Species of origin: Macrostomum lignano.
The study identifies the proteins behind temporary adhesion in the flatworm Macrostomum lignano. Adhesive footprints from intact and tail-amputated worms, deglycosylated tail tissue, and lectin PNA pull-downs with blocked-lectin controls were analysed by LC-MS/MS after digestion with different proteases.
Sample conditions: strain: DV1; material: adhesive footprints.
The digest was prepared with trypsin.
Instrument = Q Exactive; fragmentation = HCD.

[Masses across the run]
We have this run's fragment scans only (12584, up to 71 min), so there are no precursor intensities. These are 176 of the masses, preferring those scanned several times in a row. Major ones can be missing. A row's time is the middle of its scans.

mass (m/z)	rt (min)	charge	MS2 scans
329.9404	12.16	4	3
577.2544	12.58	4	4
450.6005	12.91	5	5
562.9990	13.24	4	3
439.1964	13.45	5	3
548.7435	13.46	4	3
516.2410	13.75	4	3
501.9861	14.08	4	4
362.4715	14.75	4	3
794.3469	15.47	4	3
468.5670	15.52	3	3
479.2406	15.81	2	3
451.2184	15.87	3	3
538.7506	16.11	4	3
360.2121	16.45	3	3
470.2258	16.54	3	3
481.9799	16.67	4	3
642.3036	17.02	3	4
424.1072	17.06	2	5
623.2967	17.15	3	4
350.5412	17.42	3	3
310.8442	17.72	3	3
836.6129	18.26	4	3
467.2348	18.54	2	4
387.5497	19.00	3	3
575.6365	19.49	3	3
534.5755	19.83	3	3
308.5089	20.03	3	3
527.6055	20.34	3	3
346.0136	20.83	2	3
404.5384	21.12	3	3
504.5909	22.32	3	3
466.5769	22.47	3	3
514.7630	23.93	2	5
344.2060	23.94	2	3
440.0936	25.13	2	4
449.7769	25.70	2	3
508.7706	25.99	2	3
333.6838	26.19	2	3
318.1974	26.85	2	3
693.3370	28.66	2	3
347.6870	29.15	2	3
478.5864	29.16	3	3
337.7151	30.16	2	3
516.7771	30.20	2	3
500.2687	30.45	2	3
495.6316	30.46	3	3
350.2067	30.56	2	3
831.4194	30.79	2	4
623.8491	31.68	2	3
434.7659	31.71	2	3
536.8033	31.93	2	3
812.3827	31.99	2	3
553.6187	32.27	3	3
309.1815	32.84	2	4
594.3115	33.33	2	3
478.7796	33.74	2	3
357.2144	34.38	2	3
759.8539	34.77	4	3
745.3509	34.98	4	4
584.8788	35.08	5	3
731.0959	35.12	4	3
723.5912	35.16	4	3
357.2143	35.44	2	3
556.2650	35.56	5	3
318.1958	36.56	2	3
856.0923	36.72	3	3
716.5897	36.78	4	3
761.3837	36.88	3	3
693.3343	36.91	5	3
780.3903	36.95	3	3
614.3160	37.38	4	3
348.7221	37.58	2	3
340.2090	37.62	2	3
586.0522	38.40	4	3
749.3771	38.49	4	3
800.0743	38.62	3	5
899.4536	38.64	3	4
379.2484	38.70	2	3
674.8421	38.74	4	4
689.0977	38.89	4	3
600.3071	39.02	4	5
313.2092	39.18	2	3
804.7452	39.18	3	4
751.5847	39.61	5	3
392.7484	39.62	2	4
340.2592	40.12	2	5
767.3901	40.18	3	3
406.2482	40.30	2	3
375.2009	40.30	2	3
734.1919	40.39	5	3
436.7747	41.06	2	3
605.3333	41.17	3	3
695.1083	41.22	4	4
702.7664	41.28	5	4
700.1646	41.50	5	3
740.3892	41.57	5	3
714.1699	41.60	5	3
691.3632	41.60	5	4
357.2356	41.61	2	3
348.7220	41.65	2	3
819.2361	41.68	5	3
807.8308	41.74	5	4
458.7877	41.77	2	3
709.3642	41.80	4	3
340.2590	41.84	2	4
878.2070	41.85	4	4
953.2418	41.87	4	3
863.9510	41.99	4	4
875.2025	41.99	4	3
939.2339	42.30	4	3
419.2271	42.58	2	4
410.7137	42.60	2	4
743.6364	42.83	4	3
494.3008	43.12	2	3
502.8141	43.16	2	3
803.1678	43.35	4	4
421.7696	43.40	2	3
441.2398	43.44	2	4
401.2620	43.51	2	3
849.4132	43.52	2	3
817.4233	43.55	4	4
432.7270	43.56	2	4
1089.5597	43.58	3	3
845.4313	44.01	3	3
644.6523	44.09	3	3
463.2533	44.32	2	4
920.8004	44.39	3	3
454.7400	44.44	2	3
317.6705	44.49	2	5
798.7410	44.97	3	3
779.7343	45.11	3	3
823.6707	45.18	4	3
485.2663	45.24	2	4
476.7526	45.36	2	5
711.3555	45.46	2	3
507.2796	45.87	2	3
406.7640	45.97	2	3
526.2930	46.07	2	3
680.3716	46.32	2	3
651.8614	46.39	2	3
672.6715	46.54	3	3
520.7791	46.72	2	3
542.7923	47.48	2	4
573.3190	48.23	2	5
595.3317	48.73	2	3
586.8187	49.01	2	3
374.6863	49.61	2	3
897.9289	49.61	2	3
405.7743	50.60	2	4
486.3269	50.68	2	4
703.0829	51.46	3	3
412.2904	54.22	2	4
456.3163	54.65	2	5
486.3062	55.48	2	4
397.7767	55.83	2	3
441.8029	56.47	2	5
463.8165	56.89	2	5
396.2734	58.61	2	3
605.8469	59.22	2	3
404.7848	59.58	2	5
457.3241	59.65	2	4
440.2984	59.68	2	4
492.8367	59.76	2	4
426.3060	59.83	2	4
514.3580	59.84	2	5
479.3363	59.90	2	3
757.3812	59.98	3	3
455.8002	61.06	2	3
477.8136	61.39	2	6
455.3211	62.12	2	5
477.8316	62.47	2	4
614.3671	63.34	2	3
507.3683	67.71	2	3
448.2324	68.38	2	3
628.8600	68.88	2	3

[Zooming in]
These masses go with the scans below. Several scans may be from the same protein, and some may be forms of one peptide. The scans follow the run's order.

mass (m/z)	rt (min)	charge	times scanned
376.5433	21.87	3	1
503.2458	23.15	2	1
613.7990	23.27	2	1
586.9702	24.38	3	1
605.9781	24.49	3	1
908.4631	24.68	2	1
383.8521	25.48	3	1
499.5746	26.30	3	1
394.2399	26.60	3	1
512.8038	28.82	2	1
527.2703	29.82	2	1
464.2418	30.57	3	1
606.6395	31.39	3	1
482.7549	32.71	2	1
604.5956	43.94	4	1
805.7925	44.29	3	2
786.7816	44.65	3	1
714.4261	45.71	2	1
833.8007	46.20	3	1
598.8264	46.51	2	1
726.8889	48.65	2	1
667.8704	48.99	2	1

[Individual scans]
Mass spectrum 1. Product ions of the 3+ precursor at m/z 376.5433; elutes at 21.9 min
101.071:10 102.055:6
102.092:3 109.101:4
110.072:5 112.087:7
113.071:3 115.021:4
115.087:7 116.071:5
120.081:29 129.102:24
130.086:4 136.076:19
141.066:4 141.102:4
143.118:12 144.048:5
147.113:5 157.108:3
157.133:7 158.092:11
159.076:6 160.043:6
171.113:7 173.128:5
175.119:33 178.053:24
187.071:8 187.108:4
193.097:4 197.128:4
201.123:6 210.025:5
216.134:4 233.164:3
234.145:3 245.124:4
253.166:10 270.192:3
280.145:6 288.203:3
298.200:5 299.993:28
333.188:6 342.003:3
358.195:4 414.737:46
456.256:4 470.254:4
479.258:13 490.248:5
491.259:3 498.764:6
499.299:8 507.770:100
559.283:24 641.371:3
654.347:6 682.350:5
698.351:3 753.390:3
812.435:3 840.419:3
Hits:
- LGELRPEASR, probability 99%
Source protein: VWFD domain-containing protein (BOX15_Mlig016013g5, A0A267E9Q3)
Assigned peaks: immonium E 102.055, immonium R-NH3 112.087, internal AS-H2O 141.066, a2 143.118, y1-H2O 157.108, y1-NH3 158.092, internal AS 159.076, b2 171.113, y1 175.119, internal GE 187.071, y2-NH3 245.124, internal LR 270.192, y5²⁺ 280.145, y3 333.188, y6²⁺ 358.195, y7²⁺ 414.737, internal GELR 456.256, y8-H2O²⁺ 470.254, y8²⁺ 479.258, y9-H2O²⁺ 498.764, y9²⁺ 507.770, y5 559.283, y6-NH3 698.351

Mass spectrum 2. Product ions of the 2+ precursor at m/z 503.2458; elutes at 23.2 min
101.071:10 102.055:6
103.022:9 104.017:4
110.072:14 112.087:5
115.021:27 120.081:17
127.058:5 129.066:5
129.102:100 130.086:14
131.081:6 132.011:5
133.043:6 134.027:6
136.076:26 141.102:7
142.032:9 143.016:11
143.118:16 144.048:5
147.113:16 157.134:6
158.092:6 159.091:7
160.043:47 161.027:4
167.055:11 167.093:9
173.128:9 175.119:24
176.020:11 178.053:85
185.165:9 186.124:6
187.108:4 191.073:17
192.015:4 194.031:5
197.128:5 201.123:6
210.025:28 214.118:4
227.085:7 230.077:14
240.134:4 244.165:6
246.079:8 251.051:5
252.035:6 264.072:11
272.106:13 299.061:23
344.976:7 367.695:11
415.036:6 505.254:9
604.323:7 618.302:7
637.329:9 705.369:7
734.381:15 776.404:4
Hits:
- DNATVLC(+57.02)GR, probability 75%
Source protein: BRO1 domain-containing protein (BOX15_Mlig010709g2, A0A267E6Q0), if the peptide is right
Assigned peaks: immonium R-NH3 112.087, immonium C(cam) 133.043, y1-NH3 158.092, y1 175.119, b2 230.077, y4 505.254, y5 604.323, y6 705.369, y7 776.404

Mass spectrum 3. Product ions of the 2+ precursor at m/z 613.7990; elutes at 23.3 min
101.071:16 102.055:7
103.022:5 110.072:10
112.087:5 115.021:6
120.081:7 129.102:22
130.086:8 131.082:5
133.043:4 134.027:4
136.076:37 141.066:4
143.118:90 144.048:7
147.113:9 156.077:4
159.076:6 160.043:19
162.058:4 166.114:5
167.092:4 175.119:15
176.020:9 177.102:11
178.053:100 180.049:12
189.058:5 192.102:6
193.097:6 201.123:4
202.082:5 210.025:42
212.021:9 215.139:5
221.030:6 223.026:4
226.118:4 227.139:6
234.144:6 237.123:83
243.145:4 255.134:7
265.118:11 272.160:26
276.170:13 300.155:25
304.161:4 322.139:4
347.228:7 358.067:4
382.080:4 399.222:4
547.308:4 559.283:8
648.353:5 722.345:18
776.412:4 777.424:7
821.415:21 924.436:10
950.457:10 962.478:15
Hits:
- TYGEQTAELSK, probability 99%
Source protein: Uncharacterized protein (BOX15_Mlig000939g1, A0A267DVG4)
Assigned peaks: immonium Q 101.071, immonium E 102.055, y1-H2O 129.102, y1-NH3 130.086, immonium Y 136.076, y1 147.113, y2 234.144, a2 237.123, b2 265.118, b3 322.139, y3 347.228, y5 547.308, y6 648.353, y7 776.412, y9 962.478

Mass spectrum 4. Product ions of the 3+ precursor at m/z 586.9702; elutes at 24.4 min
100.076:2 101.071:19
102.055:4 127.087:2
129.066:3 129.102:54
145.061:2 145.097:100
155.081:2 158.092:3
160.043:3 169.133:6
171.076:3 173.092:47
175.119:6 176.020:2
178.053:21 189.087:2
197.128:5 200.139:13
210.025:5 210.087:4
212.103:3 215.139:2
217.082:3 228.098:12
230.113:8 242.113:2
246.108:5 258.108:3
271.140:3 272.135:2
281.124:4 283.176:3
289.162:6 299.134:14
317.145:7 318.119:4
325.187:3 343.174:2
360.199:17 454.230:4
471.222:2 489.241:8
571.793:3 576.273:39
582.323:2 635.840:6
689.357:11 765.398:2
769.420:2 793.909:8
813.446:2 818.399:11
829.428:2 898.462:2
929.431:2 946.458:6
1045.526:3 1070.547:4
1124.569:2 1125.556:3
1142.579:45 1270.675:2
Hits:
- TAGSTAKPVQEISEAGGR, probability 99%
Source protein: FABP domain-containing protein (A0A1I8IW94)
Assigned peaks: immonium Q 101.071, immonium E 102.055, internal AG 129.066, internal GS 145.061, a2 145.097, b2-H2O 155.081, y1-NH3 158.092, internal PV-CO 169.133, internal ST-H2O 171.076, b2 173.092, y1 175.119, internal ST 189.087, internal PV 197.128, internal AK 200.139, b3-H2O 212.103, internal SE 217.082, internal GST-H2O 228.098, b3 230.113, internal GST 246.108, internal QE 258.108, y3-NH3 272.135, y3 289.162, b4-H2O 299.134, b4 317.145, internal PVQ 325.187, y4-NH3 343.174, y4 360.199, internal PVQE 454.230, b6-H2O 471.222, y5 489.241, y11²⁺ 571.793, y6 576.273, b13²⁺ 635.840, y7 689.357, y15²⁺ 765.398, y16²⁺ 793.909, b9 813.446, y8 818.399, y17²⁺ 829.428, y9-NH3 929.431, y9 946.458, y10 1045.526, b11 1070.547, y11-H2O 1124.569, y11-NH3 1125.556, y11 1142.579

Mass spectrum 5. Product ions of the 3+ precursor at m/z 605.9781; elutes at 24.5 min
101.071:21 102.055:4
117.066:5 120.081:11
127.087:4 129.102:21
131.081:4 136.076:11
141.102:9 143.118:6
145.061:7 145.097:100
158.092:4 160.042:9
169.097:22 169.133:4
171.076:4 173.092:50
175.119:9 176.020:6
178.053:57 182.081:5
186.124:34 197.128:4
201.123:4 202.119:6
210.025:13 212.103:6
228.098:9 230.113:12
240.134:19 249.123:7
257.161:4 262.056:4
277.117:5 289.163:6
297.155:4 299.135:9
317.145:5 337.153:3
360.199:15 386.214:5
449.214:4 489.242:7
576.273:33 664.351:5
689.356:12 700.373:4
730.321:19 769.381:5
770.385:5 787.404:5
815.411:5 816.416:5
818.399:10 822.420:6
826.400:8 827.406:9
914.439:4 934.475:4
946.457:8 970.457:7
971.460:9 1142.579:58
Relative to scan 4, this peptide measures about 57.02 Da heavier. The peaks in common include that scan's y3, y4, y5, y6, y7, y8, y9 and y11. Shifted by that mass, divided by the ion's charge: that scan's b13²⁺ to 664.351, y16²⁺ to 822.420.
Hits:
- TAGSTAK(+57.02)PVQEISEAGGR, probability 75%
Source protein: FABP domain-containing protein (A0A1I8IW94), if the peptide is right
Assigned peaks: immonium Q 101.071, immonium E 102.055, internal GS-CO 117.066, internal GS 145.061, a2 145.097, y1-NH3 158.092, internal PV-CO 169.133, b2 173.092, y1 175.119, internal PV 197.128, internal IS 201.123, a3 202.119, b3-H2O 212.103, b3 230.113, internal AK(+57.02) 257.161, y3 289.163, b4-H2O 299.135, b4 317.145, y4 360.199, y5 489.242, y6 576.273, b13²⁺ 664.351, y7 689.356, y8 818.399, y16²⁺ 822.420, y9 946.457, y11 1142.579

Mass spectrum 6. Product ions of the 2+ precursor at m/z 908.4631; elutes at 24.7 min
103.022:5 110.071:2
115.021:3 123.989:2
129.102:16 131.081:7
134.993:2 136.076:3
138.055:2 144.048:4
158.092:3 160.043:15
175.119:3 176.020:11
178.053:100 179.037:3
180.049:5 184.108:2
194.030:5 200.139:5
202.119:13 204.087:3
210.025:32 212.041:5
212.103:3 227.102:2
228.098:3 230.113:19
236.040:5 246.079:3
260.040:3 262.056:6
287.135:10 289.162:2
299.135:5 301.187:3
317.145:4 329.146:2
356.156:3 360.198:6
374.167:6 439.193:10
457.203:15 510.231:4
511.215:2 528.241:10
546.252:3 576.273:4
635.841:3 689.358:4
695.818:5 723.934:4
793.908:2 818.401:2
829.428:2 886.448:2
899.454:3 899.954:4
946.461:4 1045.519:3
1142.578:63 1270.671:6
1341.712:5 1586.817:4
Compared with scan 4, the neutral mass is about 57.02 Da heavier. The peaks in common include scan 4's y6, y7, y8, y9, y10, y11, y16²⁺ and y17²⁺. Moved by the same mass: scan 4's b2 to 230.113, b3 to 287.135, b4 to 374.167.
Hits:
- (+57.02)-TAGSTAKPVQEISEAGGR, probability 85%
Source protein: FABP domain-containing protein (A0A1I8IW94)
Assigned peaks: a1 131.081, y1-NH3 158.092, y1 175.119, internal AK 200.139, a2 202.119, b2-H2O 212.103, b2 230.113, b3 287.135, y3 289.162, internal TAK 301.187, internal AGST 317.145, b4-H2O 356.156, y4 360.198, b4 374.167, b5-H2O 457.203, b6-H2O 528.241, b6 546.252, y6 576.273, y12²⁺ 635.841, y7 689.358, y16²⁺ 793.908, y8 818.401, y17²⁺ 829.428, p-H2O²⁺ 899.454, p-NH3²⁺ 899.954, y9 946.461, y10 1045.519, y11 1142.578, y12 1270.671, y13 1341.712, y16 1586.817

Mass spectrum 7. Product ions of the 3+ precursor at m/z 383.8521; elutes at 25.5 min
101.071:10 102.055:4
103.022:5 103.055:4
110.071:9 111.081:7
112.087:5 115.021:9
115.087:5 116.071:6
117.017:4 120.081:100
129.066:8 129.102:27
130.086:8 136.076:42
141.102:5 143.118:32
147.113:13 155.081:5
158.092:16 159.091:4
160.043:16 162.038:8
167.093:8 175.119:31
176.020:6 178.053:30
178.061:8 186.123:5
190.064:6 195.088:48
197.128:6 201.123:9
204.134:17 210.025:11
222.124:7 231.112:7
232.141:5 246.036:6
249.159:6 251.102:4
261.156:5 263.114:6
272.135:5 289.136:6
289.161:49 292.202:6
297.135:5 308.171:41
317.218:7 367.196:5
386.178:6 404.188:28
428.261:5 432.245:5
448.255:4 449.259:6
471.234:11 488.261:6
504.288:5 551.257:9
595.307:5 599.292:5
Hits:
- GHIYQFDGGR, probability 99%
Source protein: VWFD domain-containing protein (BOX15_Mlig016097g3, A0A267E1K3)
Assigned peaks: immonium Q 101.071, immonium H 110.071, immonium R-NH3 112.087, immonium F 120.081, immonium Y 136.076, y1-NH3 158.092, a2 167.093, y1 175.119, b2 195.088, y2 232.141, y3-NH3 272.135, y3 289.161, b3 308.171, y4-H2O 386.178, y4 404.188, b4 471.234, y5 551.257, b5 599.292

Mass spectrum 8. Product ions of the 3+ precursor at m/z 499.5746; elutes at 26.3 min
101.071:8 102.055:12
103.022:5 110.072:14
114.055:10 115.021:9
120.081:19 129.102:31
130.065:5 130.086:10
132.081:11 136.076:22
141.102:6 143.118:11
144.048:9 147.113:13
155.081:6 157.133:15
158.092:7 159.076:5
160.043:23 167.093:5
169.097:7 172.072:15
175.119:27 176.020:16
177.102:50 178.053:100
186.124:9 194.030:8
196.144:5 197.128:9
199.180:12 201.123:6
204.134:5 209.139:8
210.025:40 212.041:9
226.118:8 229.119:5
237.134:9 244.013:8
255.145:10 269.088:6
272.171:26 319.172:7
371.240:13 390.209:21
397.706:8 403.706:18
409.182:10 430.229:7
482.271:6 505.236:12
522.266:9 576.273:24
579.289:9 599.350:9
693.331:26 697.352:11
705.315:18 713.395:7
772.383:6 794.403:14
Hits:
- HVGDLGNVEADASGR, probability 99%
Source protein: superoxide dismutase (BOX15_Mlig025319g3, A0A267G7C7)
Assigned peaks: immonium E 102.055, immonium H 110.072, y1-NH3 158.092, y1 175.119, a2 209.139, b2 237.134, y3 319.172, y4 390.209, b4 409.182, y5 505.236, b5 522.266, y6 576.273, b6 579.289, b7 693.331, y7 705.315

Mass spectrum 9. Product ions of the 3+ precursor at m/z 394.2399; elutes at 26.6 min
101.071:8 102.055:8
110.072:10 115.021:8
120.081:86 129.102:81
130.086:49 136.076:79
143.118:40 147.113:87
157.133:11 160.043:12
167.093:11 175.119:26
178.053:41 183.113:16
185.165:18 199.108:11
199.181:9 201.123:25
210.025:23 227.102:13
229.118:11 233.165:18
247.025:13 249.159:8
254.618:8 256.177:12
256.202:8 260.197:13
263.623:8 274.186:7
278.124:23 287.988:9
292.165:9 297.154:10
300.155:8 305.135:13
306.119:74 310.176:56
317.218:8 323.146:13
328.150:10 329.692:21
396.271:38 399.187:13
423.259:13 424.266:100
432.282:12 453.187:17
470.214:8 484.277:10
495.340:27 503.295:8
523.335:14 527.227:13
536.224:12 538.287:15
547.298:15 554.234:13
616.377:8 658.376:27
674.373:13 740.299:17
Hits:
- RVPAVPETALK, probability 99%
Source protein: Large ribosomal subunit protein uL30 (A0A1I8IDL0)
Assigned peaks: immonium E 102.055, b2-NH3²⁺ 120.081, y1-H2O 129.102, y1-NH3 130.086, y1 147.113, b2 256.177, y2 260.197, internal PET 328.150, y6²⁺ 329.692, a4 396.271, internal PETA 399.187, b4 424.266, y4 432.282, a5 495.340, b5 523.335, y6 658.376

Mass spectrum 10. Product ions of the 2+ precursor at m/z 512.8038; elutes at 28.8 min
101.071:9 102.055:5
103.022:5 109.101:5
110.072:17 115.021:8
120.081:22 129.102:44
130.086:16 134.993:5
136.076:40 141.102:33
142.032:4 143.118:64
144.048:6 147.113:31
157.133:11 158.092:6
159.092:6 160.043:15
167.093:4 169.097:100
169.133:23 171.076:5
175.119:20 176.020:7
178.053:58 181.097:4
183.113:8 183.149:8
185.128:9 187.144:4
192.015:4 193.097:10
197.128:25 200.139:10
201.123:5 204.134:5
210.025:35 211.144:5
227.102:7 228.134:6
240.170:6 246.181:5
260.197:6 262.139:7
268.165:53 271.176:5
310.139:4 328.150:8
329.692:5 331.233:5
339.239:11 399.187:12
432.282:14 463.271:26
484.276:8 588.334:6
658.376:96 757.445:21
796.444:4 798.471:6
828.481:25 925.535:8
Relative to scan 9, this peptide measures about 156.10 Da lighter. Recurring here: that scan's y1, y2, y4, y6 and y6²⁺. Shifted by that mass: that scan's b4 to 268.165 (b3 here).
Hits:
- VPAVPETALK, probability 99%
Source protein: Large ribosomal subunit protein uL30 (A0A1I8IDL0)
Assigned peaks: immonium E 102.055, y1-H2O 129.102, y1-NH3 130.086, y1 147.113, a2 169.133, b2 197.128, a3 240.170, y2 260.197, b3 268.165, internal PET-H2O 310.139, internal PET 328.150, y6²⁺ 329.692, y3 331.233, internal PETA 399.187, y4 432.282, y9²⁺ 463.271, y6 658.376, y7 757.445, y8 828.481, y9 925.535

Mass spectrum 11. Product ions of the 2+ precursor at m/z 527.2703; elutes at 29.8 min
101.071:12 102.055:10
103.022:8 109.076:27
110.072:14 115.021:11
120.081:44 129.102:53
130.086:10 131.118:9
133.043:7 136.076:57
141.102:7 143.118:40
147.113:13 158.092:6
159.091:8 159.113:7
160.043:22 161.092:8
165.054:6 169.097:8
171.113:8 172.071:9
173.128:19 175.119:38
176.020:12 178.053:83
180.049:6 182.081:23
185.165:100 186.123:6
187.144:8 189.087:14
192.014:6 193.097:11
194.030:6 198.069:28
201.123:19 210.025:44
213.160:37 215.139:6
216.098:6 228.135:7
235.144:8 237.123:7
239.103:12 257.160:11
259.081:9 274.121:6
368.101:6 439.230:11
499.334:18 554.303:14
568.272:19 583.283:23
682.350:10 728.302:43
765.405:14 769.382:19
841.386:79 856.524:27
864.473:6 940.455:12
Hits:
- LVLC(+57.02)ETYR, probability 90%
Source protein: Glutamine synthetase (A0A1I8IP23)
Assigned peaks: immonium E 102.055, immonium C(cam) 133.043, immonium Y 136.076, y1-NH3 158.092, y1 175.119, a2 185.165, b2 213.160, y3 439.230, y4 568.272, y5 728.302, y6 841.386, y7 940.455

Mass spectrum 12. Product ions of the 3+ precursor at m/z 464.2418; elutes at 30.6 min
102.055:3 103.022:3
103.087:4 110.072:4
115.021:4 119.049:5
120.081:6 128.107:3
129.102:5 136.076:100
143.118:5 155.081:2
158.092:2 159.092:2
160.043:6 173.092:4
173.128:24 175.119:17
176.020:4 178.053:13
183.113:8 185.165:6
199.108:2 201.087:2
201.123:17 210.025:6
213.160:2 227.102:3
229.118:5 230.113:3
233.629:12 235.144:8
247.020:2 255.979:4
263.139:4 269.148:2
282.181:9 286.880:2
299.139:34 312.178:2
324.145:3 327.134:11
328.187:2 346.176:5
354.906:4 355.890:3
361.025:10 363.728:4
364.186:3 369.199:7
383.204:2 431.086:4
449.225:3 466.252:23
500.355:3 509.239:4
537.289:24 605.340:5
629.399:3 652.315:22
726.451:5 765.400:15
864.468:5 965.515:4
Hits:
- YYVTVIDAPGHR, probability 99%
Source protein: Elongation factor 1-alpha (A0A1I8GGZ6)
Assigned peaks: immonium H 110.072, immonium Y 136.076, internal PG 155.081, y1-NH3 158.092, internal VT-CO 173.128, y1 175.119, internal VT-H2O 183.113, internal VI-CO 185.165, internal VT 201.123, internal VI 213.160, internal ID 229.118, y4²⁺ 233.629, internal YV-CO 235.144, internal YV 263.139, y5²⁺ 269.148, a2 299.139, y2 312.178, b2 327.134, internal VID 328.187, internal YVT-H2O 346.176, internal YVT 364.186, y3 369.199, y7²⁺ 383.204, y4-NH3 449.225, y4 466.252, b4-H2O 509.239, y5 537.289, y6 652.315, y7 765.400, y8 864.468, y9 965.515

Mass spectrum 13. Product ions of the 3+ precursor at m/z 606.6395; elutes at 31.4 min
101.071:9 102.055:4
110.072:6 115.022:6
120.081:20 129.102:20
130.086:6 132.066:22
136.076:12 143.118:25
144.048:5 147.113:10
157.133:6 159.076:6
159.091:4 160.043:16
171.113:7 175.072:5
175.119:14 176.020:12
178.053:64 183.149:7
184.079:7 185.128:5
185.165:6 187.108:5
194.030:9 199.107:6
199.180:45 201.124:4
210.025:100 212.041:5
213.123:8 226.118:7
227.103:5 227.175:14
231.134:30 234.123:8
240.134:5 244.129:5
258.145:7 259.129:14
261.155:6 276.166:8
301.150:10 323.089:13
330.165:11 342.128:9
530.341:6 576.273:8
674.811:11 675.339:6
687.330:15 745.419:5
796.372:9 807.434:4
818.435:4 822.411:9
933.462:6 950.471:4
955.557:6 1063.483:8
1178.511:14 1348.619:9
Hits:
- ILGSVGIDC(+57.02)EEDRLNK, probability 90%
Source protein: Large ribosomal subunit protein P2 (A0A1I8ILV6)
Assigned peaks: immonium E 102.055, y1-H2O 129.102, y1-NH3 130.086, y1 147.113, a2 199.180, b2 227.175, y2-NH3 244.129, y2 261.155, y4 530.341, y11²⁺ 674.811, y14²⁺ 796.372, y8 1063.483, y9 1178.511, y11 1348.619

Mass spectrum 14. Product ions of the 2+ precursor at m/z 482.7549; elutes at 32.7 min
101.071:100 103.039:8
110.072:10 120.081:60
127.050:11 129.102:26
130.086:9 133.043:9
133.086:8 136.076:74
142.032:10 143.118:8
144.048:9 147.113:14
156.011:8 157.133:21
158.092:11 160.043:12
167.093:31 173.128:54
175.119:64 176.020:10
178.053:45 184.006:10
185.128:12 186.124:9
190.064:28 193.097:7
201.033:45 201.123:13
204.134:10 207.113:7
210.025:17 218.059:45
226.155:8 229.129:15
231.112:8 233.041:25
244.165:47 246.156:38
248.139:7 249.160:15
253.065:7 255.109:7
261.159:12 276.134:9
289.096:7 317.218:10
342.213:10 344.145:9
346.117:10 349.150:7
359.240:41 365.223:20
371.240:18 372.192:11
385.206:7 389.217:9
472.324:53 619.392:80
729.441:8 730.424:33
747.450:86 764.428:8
Hits:
- GC(+57.02)QFLLAR, probability 99%
Source protein: VWFD domain-containing protein (BOX15_Mlig029998g6, A0A267EDJ7)
Assigned peaks: immonium Q 101.071, immonium F 120.081, immonium C(cam) 133.043, y1-NH3 158.092, y1 175.119, a2 190.064, b2 218.059, y2-NH3 229.129, y2 246.156, y3-NH3 342.213, b3 346.117, y3 359.240, internal QFL 389.217, y4 472.324, y5 619.392, y6-NH3 730.424, y6 747.450

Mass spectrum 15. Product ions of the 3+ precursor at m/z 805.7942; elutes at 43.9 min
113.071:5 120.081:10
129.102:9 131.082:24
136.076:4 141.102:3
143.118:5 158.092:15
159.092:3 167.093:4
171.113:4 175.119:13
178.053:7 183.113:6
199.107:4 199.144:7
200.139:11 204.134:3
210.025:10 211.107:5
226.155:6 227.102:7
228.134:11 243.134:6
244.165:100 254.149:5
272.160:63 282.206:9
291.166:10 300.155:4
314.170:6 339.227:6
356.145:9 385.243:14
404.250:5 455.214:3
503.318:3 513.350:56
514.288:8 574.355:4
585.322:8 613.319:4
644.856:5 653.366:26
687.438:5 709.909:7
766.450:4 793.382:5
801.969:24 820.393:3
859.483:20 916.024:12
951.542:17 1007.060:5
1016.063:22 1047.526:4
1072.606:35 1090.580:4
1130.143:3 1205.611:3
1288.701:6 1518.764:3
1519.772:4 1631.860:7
Hits:
- (+57.02)-TLIEALDAIIPPERPTDKPLR, probability 65%
Source protein: Elongation factor 1-alpha (A0A1I8GGZ6), if the peptide is right
Assigned peaks: a1 131.082, y1-NH3 158.092, internal PT-CO 171.113, y1 175.119, internal PT 199.107, internal KP 226.155, internal PE 227.102, internal IE 243.134, a2 244.165, b2-H2O 254.149, b2 272.160, internal ALD 300.155, internal IEA 314.170, b3 385.243, y4 513.350, b4 514.288, b5 585.322, y11-NH3²⁺ 644.856, y11²⁺ 653.366, y12²⁺ 709.909, y13²⁺ 766.450, y14²⁺ 801.969, y15²⁺ 859.483, y16²⁺ 916.024, y17²⁺ 951.542, b18-H2O²⁺ 1007.060, b18²⁺ 1016.063, y19²⁺ 1072.606, y11-NH3 1288.701

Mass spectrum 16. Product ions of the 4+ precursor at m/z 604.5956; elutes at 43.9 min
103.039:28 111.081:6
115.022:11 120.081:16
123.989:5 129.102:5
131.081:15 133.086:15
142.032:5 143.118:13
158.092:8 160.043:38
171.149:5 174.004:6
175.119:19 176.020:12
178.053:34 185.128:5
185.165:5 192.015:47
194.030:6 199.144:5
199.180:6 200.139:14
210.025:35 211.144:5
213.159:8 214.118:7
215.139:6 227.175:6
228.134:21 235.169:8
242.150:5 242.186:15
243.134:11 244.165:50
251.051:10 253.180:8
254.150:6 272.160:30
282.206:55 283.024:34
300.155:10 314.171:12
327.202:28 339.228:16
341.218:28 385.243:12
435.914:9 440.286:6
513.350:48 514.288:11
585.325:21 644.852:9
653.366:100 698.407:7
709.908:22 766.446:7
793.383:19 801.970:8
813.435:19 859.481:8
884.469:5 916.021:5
Hits:
- (+57.02)-TLIEALDAIIPPERPTDKPLR, probability 65%
Source protein: Elongation factor 1-alpha (A0A1I8GGZ6), if the peptide is right
Assigned peaks: a1 131.081, y1-NH3 158.092, y1 175.119, a2 244.165, b2-H2O 254.150, b2 272.160, internal ALD 300.155, internal IEA 314.171, b3 385.243, y11³⁺ 435.914, y4 513.350, b4 514.288, b5 585.325, y11-NH3²⁺ 644.852, y11²⁺ 653.366, b6 698.407, y12²⁺ 709.908, y13²⁺ 766.446, y14²⁺ 801.970, b7 813.435, y15²⁺ 859.481, b8 884.469, y16²⁺ 916.021

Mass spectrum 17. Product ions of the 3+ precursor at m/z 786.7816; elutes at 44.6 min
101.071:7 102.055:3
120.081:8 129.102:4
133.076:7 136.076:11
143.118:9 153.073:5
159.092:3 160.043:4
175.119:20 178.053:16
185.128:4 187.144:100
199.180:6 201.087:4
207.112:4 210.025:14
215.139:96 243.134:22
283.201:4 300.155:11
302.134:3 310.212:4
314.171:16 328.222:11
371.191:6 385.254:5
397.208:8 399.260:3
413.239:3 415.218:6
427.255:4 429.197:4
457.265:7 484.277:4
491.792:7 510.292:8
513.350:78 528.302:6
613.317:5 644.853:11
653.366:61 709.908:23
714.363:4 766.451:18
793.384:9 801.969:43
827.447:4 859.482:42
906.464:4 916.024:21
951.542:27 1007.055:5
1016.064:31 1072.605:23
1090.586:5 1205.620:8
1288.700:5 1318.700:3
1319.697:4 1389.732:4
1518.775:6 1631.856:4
Hits:
- TLIEALDAIIPPERPTDKPLR, probability 99%
Source protein: Elongation factor 1-alpha (A0A1I8GGZ6)
Assigned peaks: immonium E 102.055, y1 175.119, internal AL 185.128, a2 187.144, internal EA 201.087, b2 215.139, internal IE 243.134, internal ALD 300.155, b3-H2O 310.212, internal IEA 314.171, b3 328.222, internal ALDA 371.191, y3 385.254, internal LDAI 413.239, internal LIEA 427.255, internal EALD 429.197, b4 457.265, y8²⁺ 491.792, b5-H2O 510.292, y4 513.350, b5 528.302, y11-NH3²⁺ 644.853, y11²⁺ 653.366, y12²⁺ 709.908, y13²⁺ 766.451, y14²⁺ 801.969, b8 827.447, y15²⁺ 859.482, y16²⁺ 916.024, y17²⁺ 951.542, y18-H2O²⁺ 1007.055, y18²⁺ 1016.064, y19²⁺ 1072.605, y11-NH3 1288.700

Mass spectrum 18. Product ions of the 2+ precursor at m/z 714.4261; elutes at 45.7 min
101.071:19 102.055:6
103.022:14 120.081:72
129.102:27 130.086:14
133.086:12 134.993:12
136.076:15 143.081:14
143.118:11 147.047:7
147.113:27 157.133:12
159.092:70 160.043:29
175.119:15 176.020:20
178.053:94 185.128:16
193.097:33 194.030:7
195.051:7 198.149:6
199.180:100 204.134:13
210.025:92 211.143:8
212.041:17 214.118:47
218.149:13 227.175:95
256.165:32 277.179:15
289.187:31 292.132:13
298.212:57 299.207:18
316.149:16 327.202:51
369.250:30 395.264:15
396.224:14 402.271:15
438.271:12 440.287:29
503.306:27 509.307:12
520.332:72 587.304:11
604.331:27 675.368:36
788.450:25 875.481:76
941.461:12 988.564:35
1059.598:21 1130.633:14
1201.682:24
Hits:
- LLAAALSLASDIAAK, probability 99%
Source protein: Delta(3,5)-Delta(2,4)-dienoyl-CoA isomerase, mitochondrial (A0A1I8FP37)
Assigned peaks: y1-H2O 129.102, y1-NH3 130.086, internal AA 143.081, y1 147.113, internal LA-CO 157.133, internal LA 185.128, a2 199.180, internal AAA 214.118, y2 218.149, b2 227.175, internal LAA 256.165, y3 289.187, b3 298.212, internal SDI 316.149, internal LAAA 327.202, b4 369.250, y4 402.271, b5 440.287, y6-NH3 587.304, y6 604.331, y7 675.368, y8 788.450, y9 875.481, y10 988.564, y11 1059.598, y12 1130.633, y13 1201.682

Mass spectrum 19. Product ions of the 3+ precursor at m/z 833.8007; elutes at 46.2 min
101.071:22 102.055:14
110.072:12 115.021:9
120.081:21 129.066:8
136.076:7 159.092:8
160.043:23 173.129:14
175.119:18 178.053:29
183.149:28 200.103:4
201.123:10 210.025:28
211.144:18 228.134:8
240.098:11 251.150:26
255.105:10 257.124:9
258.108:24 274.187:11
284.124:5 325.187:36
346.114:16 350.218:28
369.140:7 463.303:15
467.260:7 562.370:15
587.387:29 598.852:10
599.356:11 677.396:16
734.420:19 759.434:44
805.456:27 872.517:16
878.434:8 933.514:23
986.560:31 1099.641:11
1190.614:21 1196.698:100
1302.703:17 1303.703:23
Hits:
- LHVLVDGAQQELPLNIGDLSIVR, probability 99%
Source protein: VWFD domain-containing protein (BOX15_Mlig016013g5, A0A267E9Q3)
Assigned peaks: immonium Q 101.071, immonium E 102.055, immonium H 110.072, internal GA 129.066, internal LS-CO 173.129, y1 175.119, internal LP-CO 183.149, internal AQ 200.103, internal LS 201.123, internal LP 211.144, internal LN 228.134, internal QE-H2O 240.098, b2 251.150, internal QQ 257.124, internal QE 258.108, y2 274.187, internal PLN 325.187, b3 350.218, b4 463.303, b9²⁺ 467.260, b5 562.370, y5 587.387, y11²⁺ 598.852, y11²⁺ M+1 599.356, b6 677.396, b7 734.420, y7 759.434, b8 805.456, y8 872.517, b9 933.514, y9 986.560, y10 1099.641, b11 1190.614, y11 1196.698, b12 1303.703

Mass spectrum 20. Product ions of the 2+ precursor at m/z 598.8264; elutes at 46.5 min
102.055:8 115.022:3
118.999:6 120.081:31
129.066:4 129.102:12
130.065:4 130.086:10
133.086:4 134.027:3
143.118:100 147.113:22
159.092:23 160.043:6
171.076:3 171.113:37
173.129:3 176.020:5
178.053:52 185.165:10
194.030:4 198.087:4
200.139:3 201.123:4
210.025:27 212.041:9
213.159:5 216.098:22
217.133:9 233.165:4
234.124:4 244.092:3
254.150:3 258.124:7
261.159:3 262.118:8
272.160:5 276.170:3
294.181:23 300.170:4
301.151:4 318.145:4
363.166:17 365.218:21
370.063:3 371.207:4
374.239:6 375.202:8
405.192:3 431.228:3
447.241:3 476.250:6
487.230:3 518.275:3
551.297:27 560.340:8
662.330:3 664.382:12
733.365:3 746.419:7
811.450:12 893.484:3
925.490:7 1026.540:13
Hits:
- AVTNFLWAFK, probability 99%
Source protein: Large ribosomal subunit protein uL30 (A0A1I8IDL0)
Assigned peaks: immonium F 120.081, y1-H2O 129.102, y1-NH3 130.086, a2 143.118, y1 147.113, immonium W 159.092, b2 171.113, internal VT-CO 173.129, internal TN-H2O 198.087, internal VT 201.123, internal TN 216.098, internal FL-CO 233.165, internal NF-CO 234.124, b3-H2O 254.150, internal WA 258.124, internal FL 261.159, internal NF 262.118, b3 272.160, y2-H2O 276.170, y2 294.181, internal LW 300.170, internal TNF 363.166, y3 365.218, internal LWA 371.207, internal NFL 375.202, internal WAF 405.192, internal FLW 447.241, internal TNFL 476.250, internal FLWA 518.275, y4 551.297, y5 664.382, y6 811.450, y7 925.490, y8 1026.540
Apparently also in the isolation window: VLFNEAEPFWSVNIK (3+), giving b2 213.159, y3 374.239, y5 560.340, y6 746.419, y7 893.484

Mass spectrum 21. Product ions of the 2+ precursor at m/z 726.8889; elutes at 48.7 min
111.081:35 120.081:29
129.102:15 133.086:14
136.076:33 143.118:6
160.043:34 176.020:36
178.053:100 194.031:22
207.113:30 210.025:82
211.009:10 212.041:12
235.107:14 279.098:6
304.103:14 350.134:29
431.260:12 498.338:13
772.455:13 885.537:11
Hits:
- AYDAFIEVLGNLK, probability 90%
Source protein: BRO1 domain-containing protein (BOX15_Mlig010709g2, A0A267E6Q0)
Assigned peaks: immonium F 120.081, y1-H2O 129.102, immonium Y 136.076, a2 207.113, b2 235.107, b3 350.134, y4 431.260, y7 772.455, y8 885.537

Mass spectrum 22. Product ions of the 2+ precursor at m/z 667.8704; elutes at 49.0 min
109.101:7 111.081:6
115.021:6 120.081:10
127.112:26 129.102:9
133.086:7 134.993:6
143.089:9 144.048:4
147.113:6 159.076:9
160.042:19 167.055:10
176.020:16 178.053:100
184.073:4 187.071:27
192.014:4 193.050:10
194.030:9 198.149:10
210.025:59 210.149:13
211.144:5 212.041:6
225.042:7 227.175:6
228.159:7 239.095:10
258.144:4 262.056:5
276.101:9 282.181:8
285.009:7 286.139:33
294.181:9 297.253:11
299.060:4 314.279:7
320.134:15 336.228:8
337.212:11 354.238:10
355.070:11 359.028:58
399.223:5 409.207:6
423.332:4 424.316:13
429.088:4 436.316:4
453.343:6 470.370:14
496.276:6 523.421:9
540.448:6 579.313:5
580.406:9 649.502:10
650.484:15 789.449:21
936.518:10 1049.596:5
Hits:
- DAVLFPLAVDFK, probability 99%
Source protein: Hypoxia up-regulated protein 1 (A0A1I8IAH5)
Assigned peaks: immonium F 120.081, y1-H2O 129.102, y1 147.113, a2 159.076, b2 187.071, a3 258.144, b3 286.139, y2 294.181, b4 399.223, y3 409.207, y5 579.313, y7 789.449, y8 936.518, y9 1049.596

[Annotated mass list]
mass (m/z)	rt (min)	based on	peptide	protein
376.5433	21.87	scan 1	LGELRPEASR	VWFD domain-containing protein (A0A267E9Q3)
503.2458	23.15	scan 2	DNATVLC(+57.02)GR (uncertain)	BRO1 domain-containing protein (A0A267E6Q0), if the peptide is right
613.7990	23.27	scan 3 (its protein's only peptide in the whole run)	TYGEQTAELSK	Uncharacterized protein (A0A267DVG4) (rests on one peptide)
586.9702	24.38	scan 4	TAGSTAKPVQEISEAGGR	FABP domain-containing protein (A0A1I8IW94)
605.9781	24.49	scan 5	TAGSTAK(+57.02)PVQEISEAGGR (uncertain)	FABP domain-containing protein (A0A1I8IW94), if the peptide is right
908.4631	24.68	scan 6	(+57.02)-TAGSTAKPVQEISEAGGR	FABP domain-containing protein (A0A1I8IW94)
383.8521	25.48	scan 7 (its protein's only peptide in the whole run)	GHIYQFDGGR	VWFD domain-containing protein (A0A267E1K3) (rests on one peptide)
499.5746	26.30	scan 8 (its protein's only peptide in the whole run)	HVGDLGNVEADASGR	superoxide dismutase (A0A267G7C7) (rests on one peptide)
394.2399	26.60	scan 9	RVPAVPETALK	Large ribosomal subunit protein uL30 (A0A1I8IDL0)
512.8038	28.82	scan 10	VPAVPETALK	Large ribosomal subunit protein uL30 (A0A1I8IDL0)
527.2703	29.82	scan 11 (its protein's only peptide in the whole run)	LVLC(+57.02)ETYR	Glutamine synthetase (A0A1I8IP23) (rests on one peptide)
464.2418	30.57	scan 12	YYVTVIDAPGHR	Elongation factor 1-alpha (A0A1I8GGZ6)
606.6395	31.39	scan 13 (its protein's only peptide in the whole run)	ILGSVGIDC(+57.02)EEDRLNK	Large ribosomal subunit protein P2 (A0A1I8ILV6) (rests on one peptide)
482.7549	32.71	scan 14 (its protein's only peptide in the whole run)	GC(+57.02)QFLLAR	VWFD domain-containing protein (A0A267EDJ7) (rests on one peptide)
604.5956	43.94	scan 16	(+57.02)-TLIEALDAIIPPERPTDKPLR (uncertain)	Elongation factor 1-alpha (A0A1I8GGZ6), if the peptide is right
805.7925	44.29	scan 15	(+57.02)-TLIEALDAIIPPERPTDKPLR (uncertain)	Elongation factor 1-alpha (A0A1I8GGZ6), if the peptide is right
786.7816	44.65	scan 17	TLIEALDAIIPPERPTDKPLR	Elongation factor 1-alpha (A0A1I8GGZ6)
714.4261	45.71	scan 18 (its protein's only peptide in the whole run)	LLAAALSLASDIAAK	Delta(3,5)-Delta(2,4)-dienoyl-CoA isomerase, mitochondrial (A0A1I8FP37) (rests on one peptide)
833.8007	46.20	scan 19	LHVLVDGAQQELPLNIGDLSIVR	VWFD domain-containing protein (A0A267E9Q3)
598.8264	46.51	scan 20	AVTNFLWAFK	Large ribosomal subunit protein uL30 (A0A1I8IDL0)
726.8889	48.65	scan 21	AYDAFIEVLGNLK	BRO1 domain-containing protein (A0A267E6Q0)
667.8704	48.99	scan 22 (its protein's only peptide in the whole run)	DAVLFPLAVDFK	Hypoxia up-regulated protein 1 (A0A1I8IAH5) (rests on one peptide)

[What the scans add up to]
- Scans 1 and 19: 2 peptides of VWFD domain-containing protein (BOX15_Mlig016013g5, A0A267E9Q3). These scans cover residues 1967-1989 and 2292-2301 of its 2457 residues.
- Scans 9, 10 and 20: 3 peptides of Large ribosomal subunit protein uL30 (A0A1I8IDL0). These scans cover residues 104-114 and 297-306 of its 775 residues.
- Scans 12 and 17: 2 peptides of Elongation factor 1-alpha (A0A1I8GGZ6). These scans cover residues 86-97 and 234-254 of its 961 residues. Scans 15 and 16 may belong here too.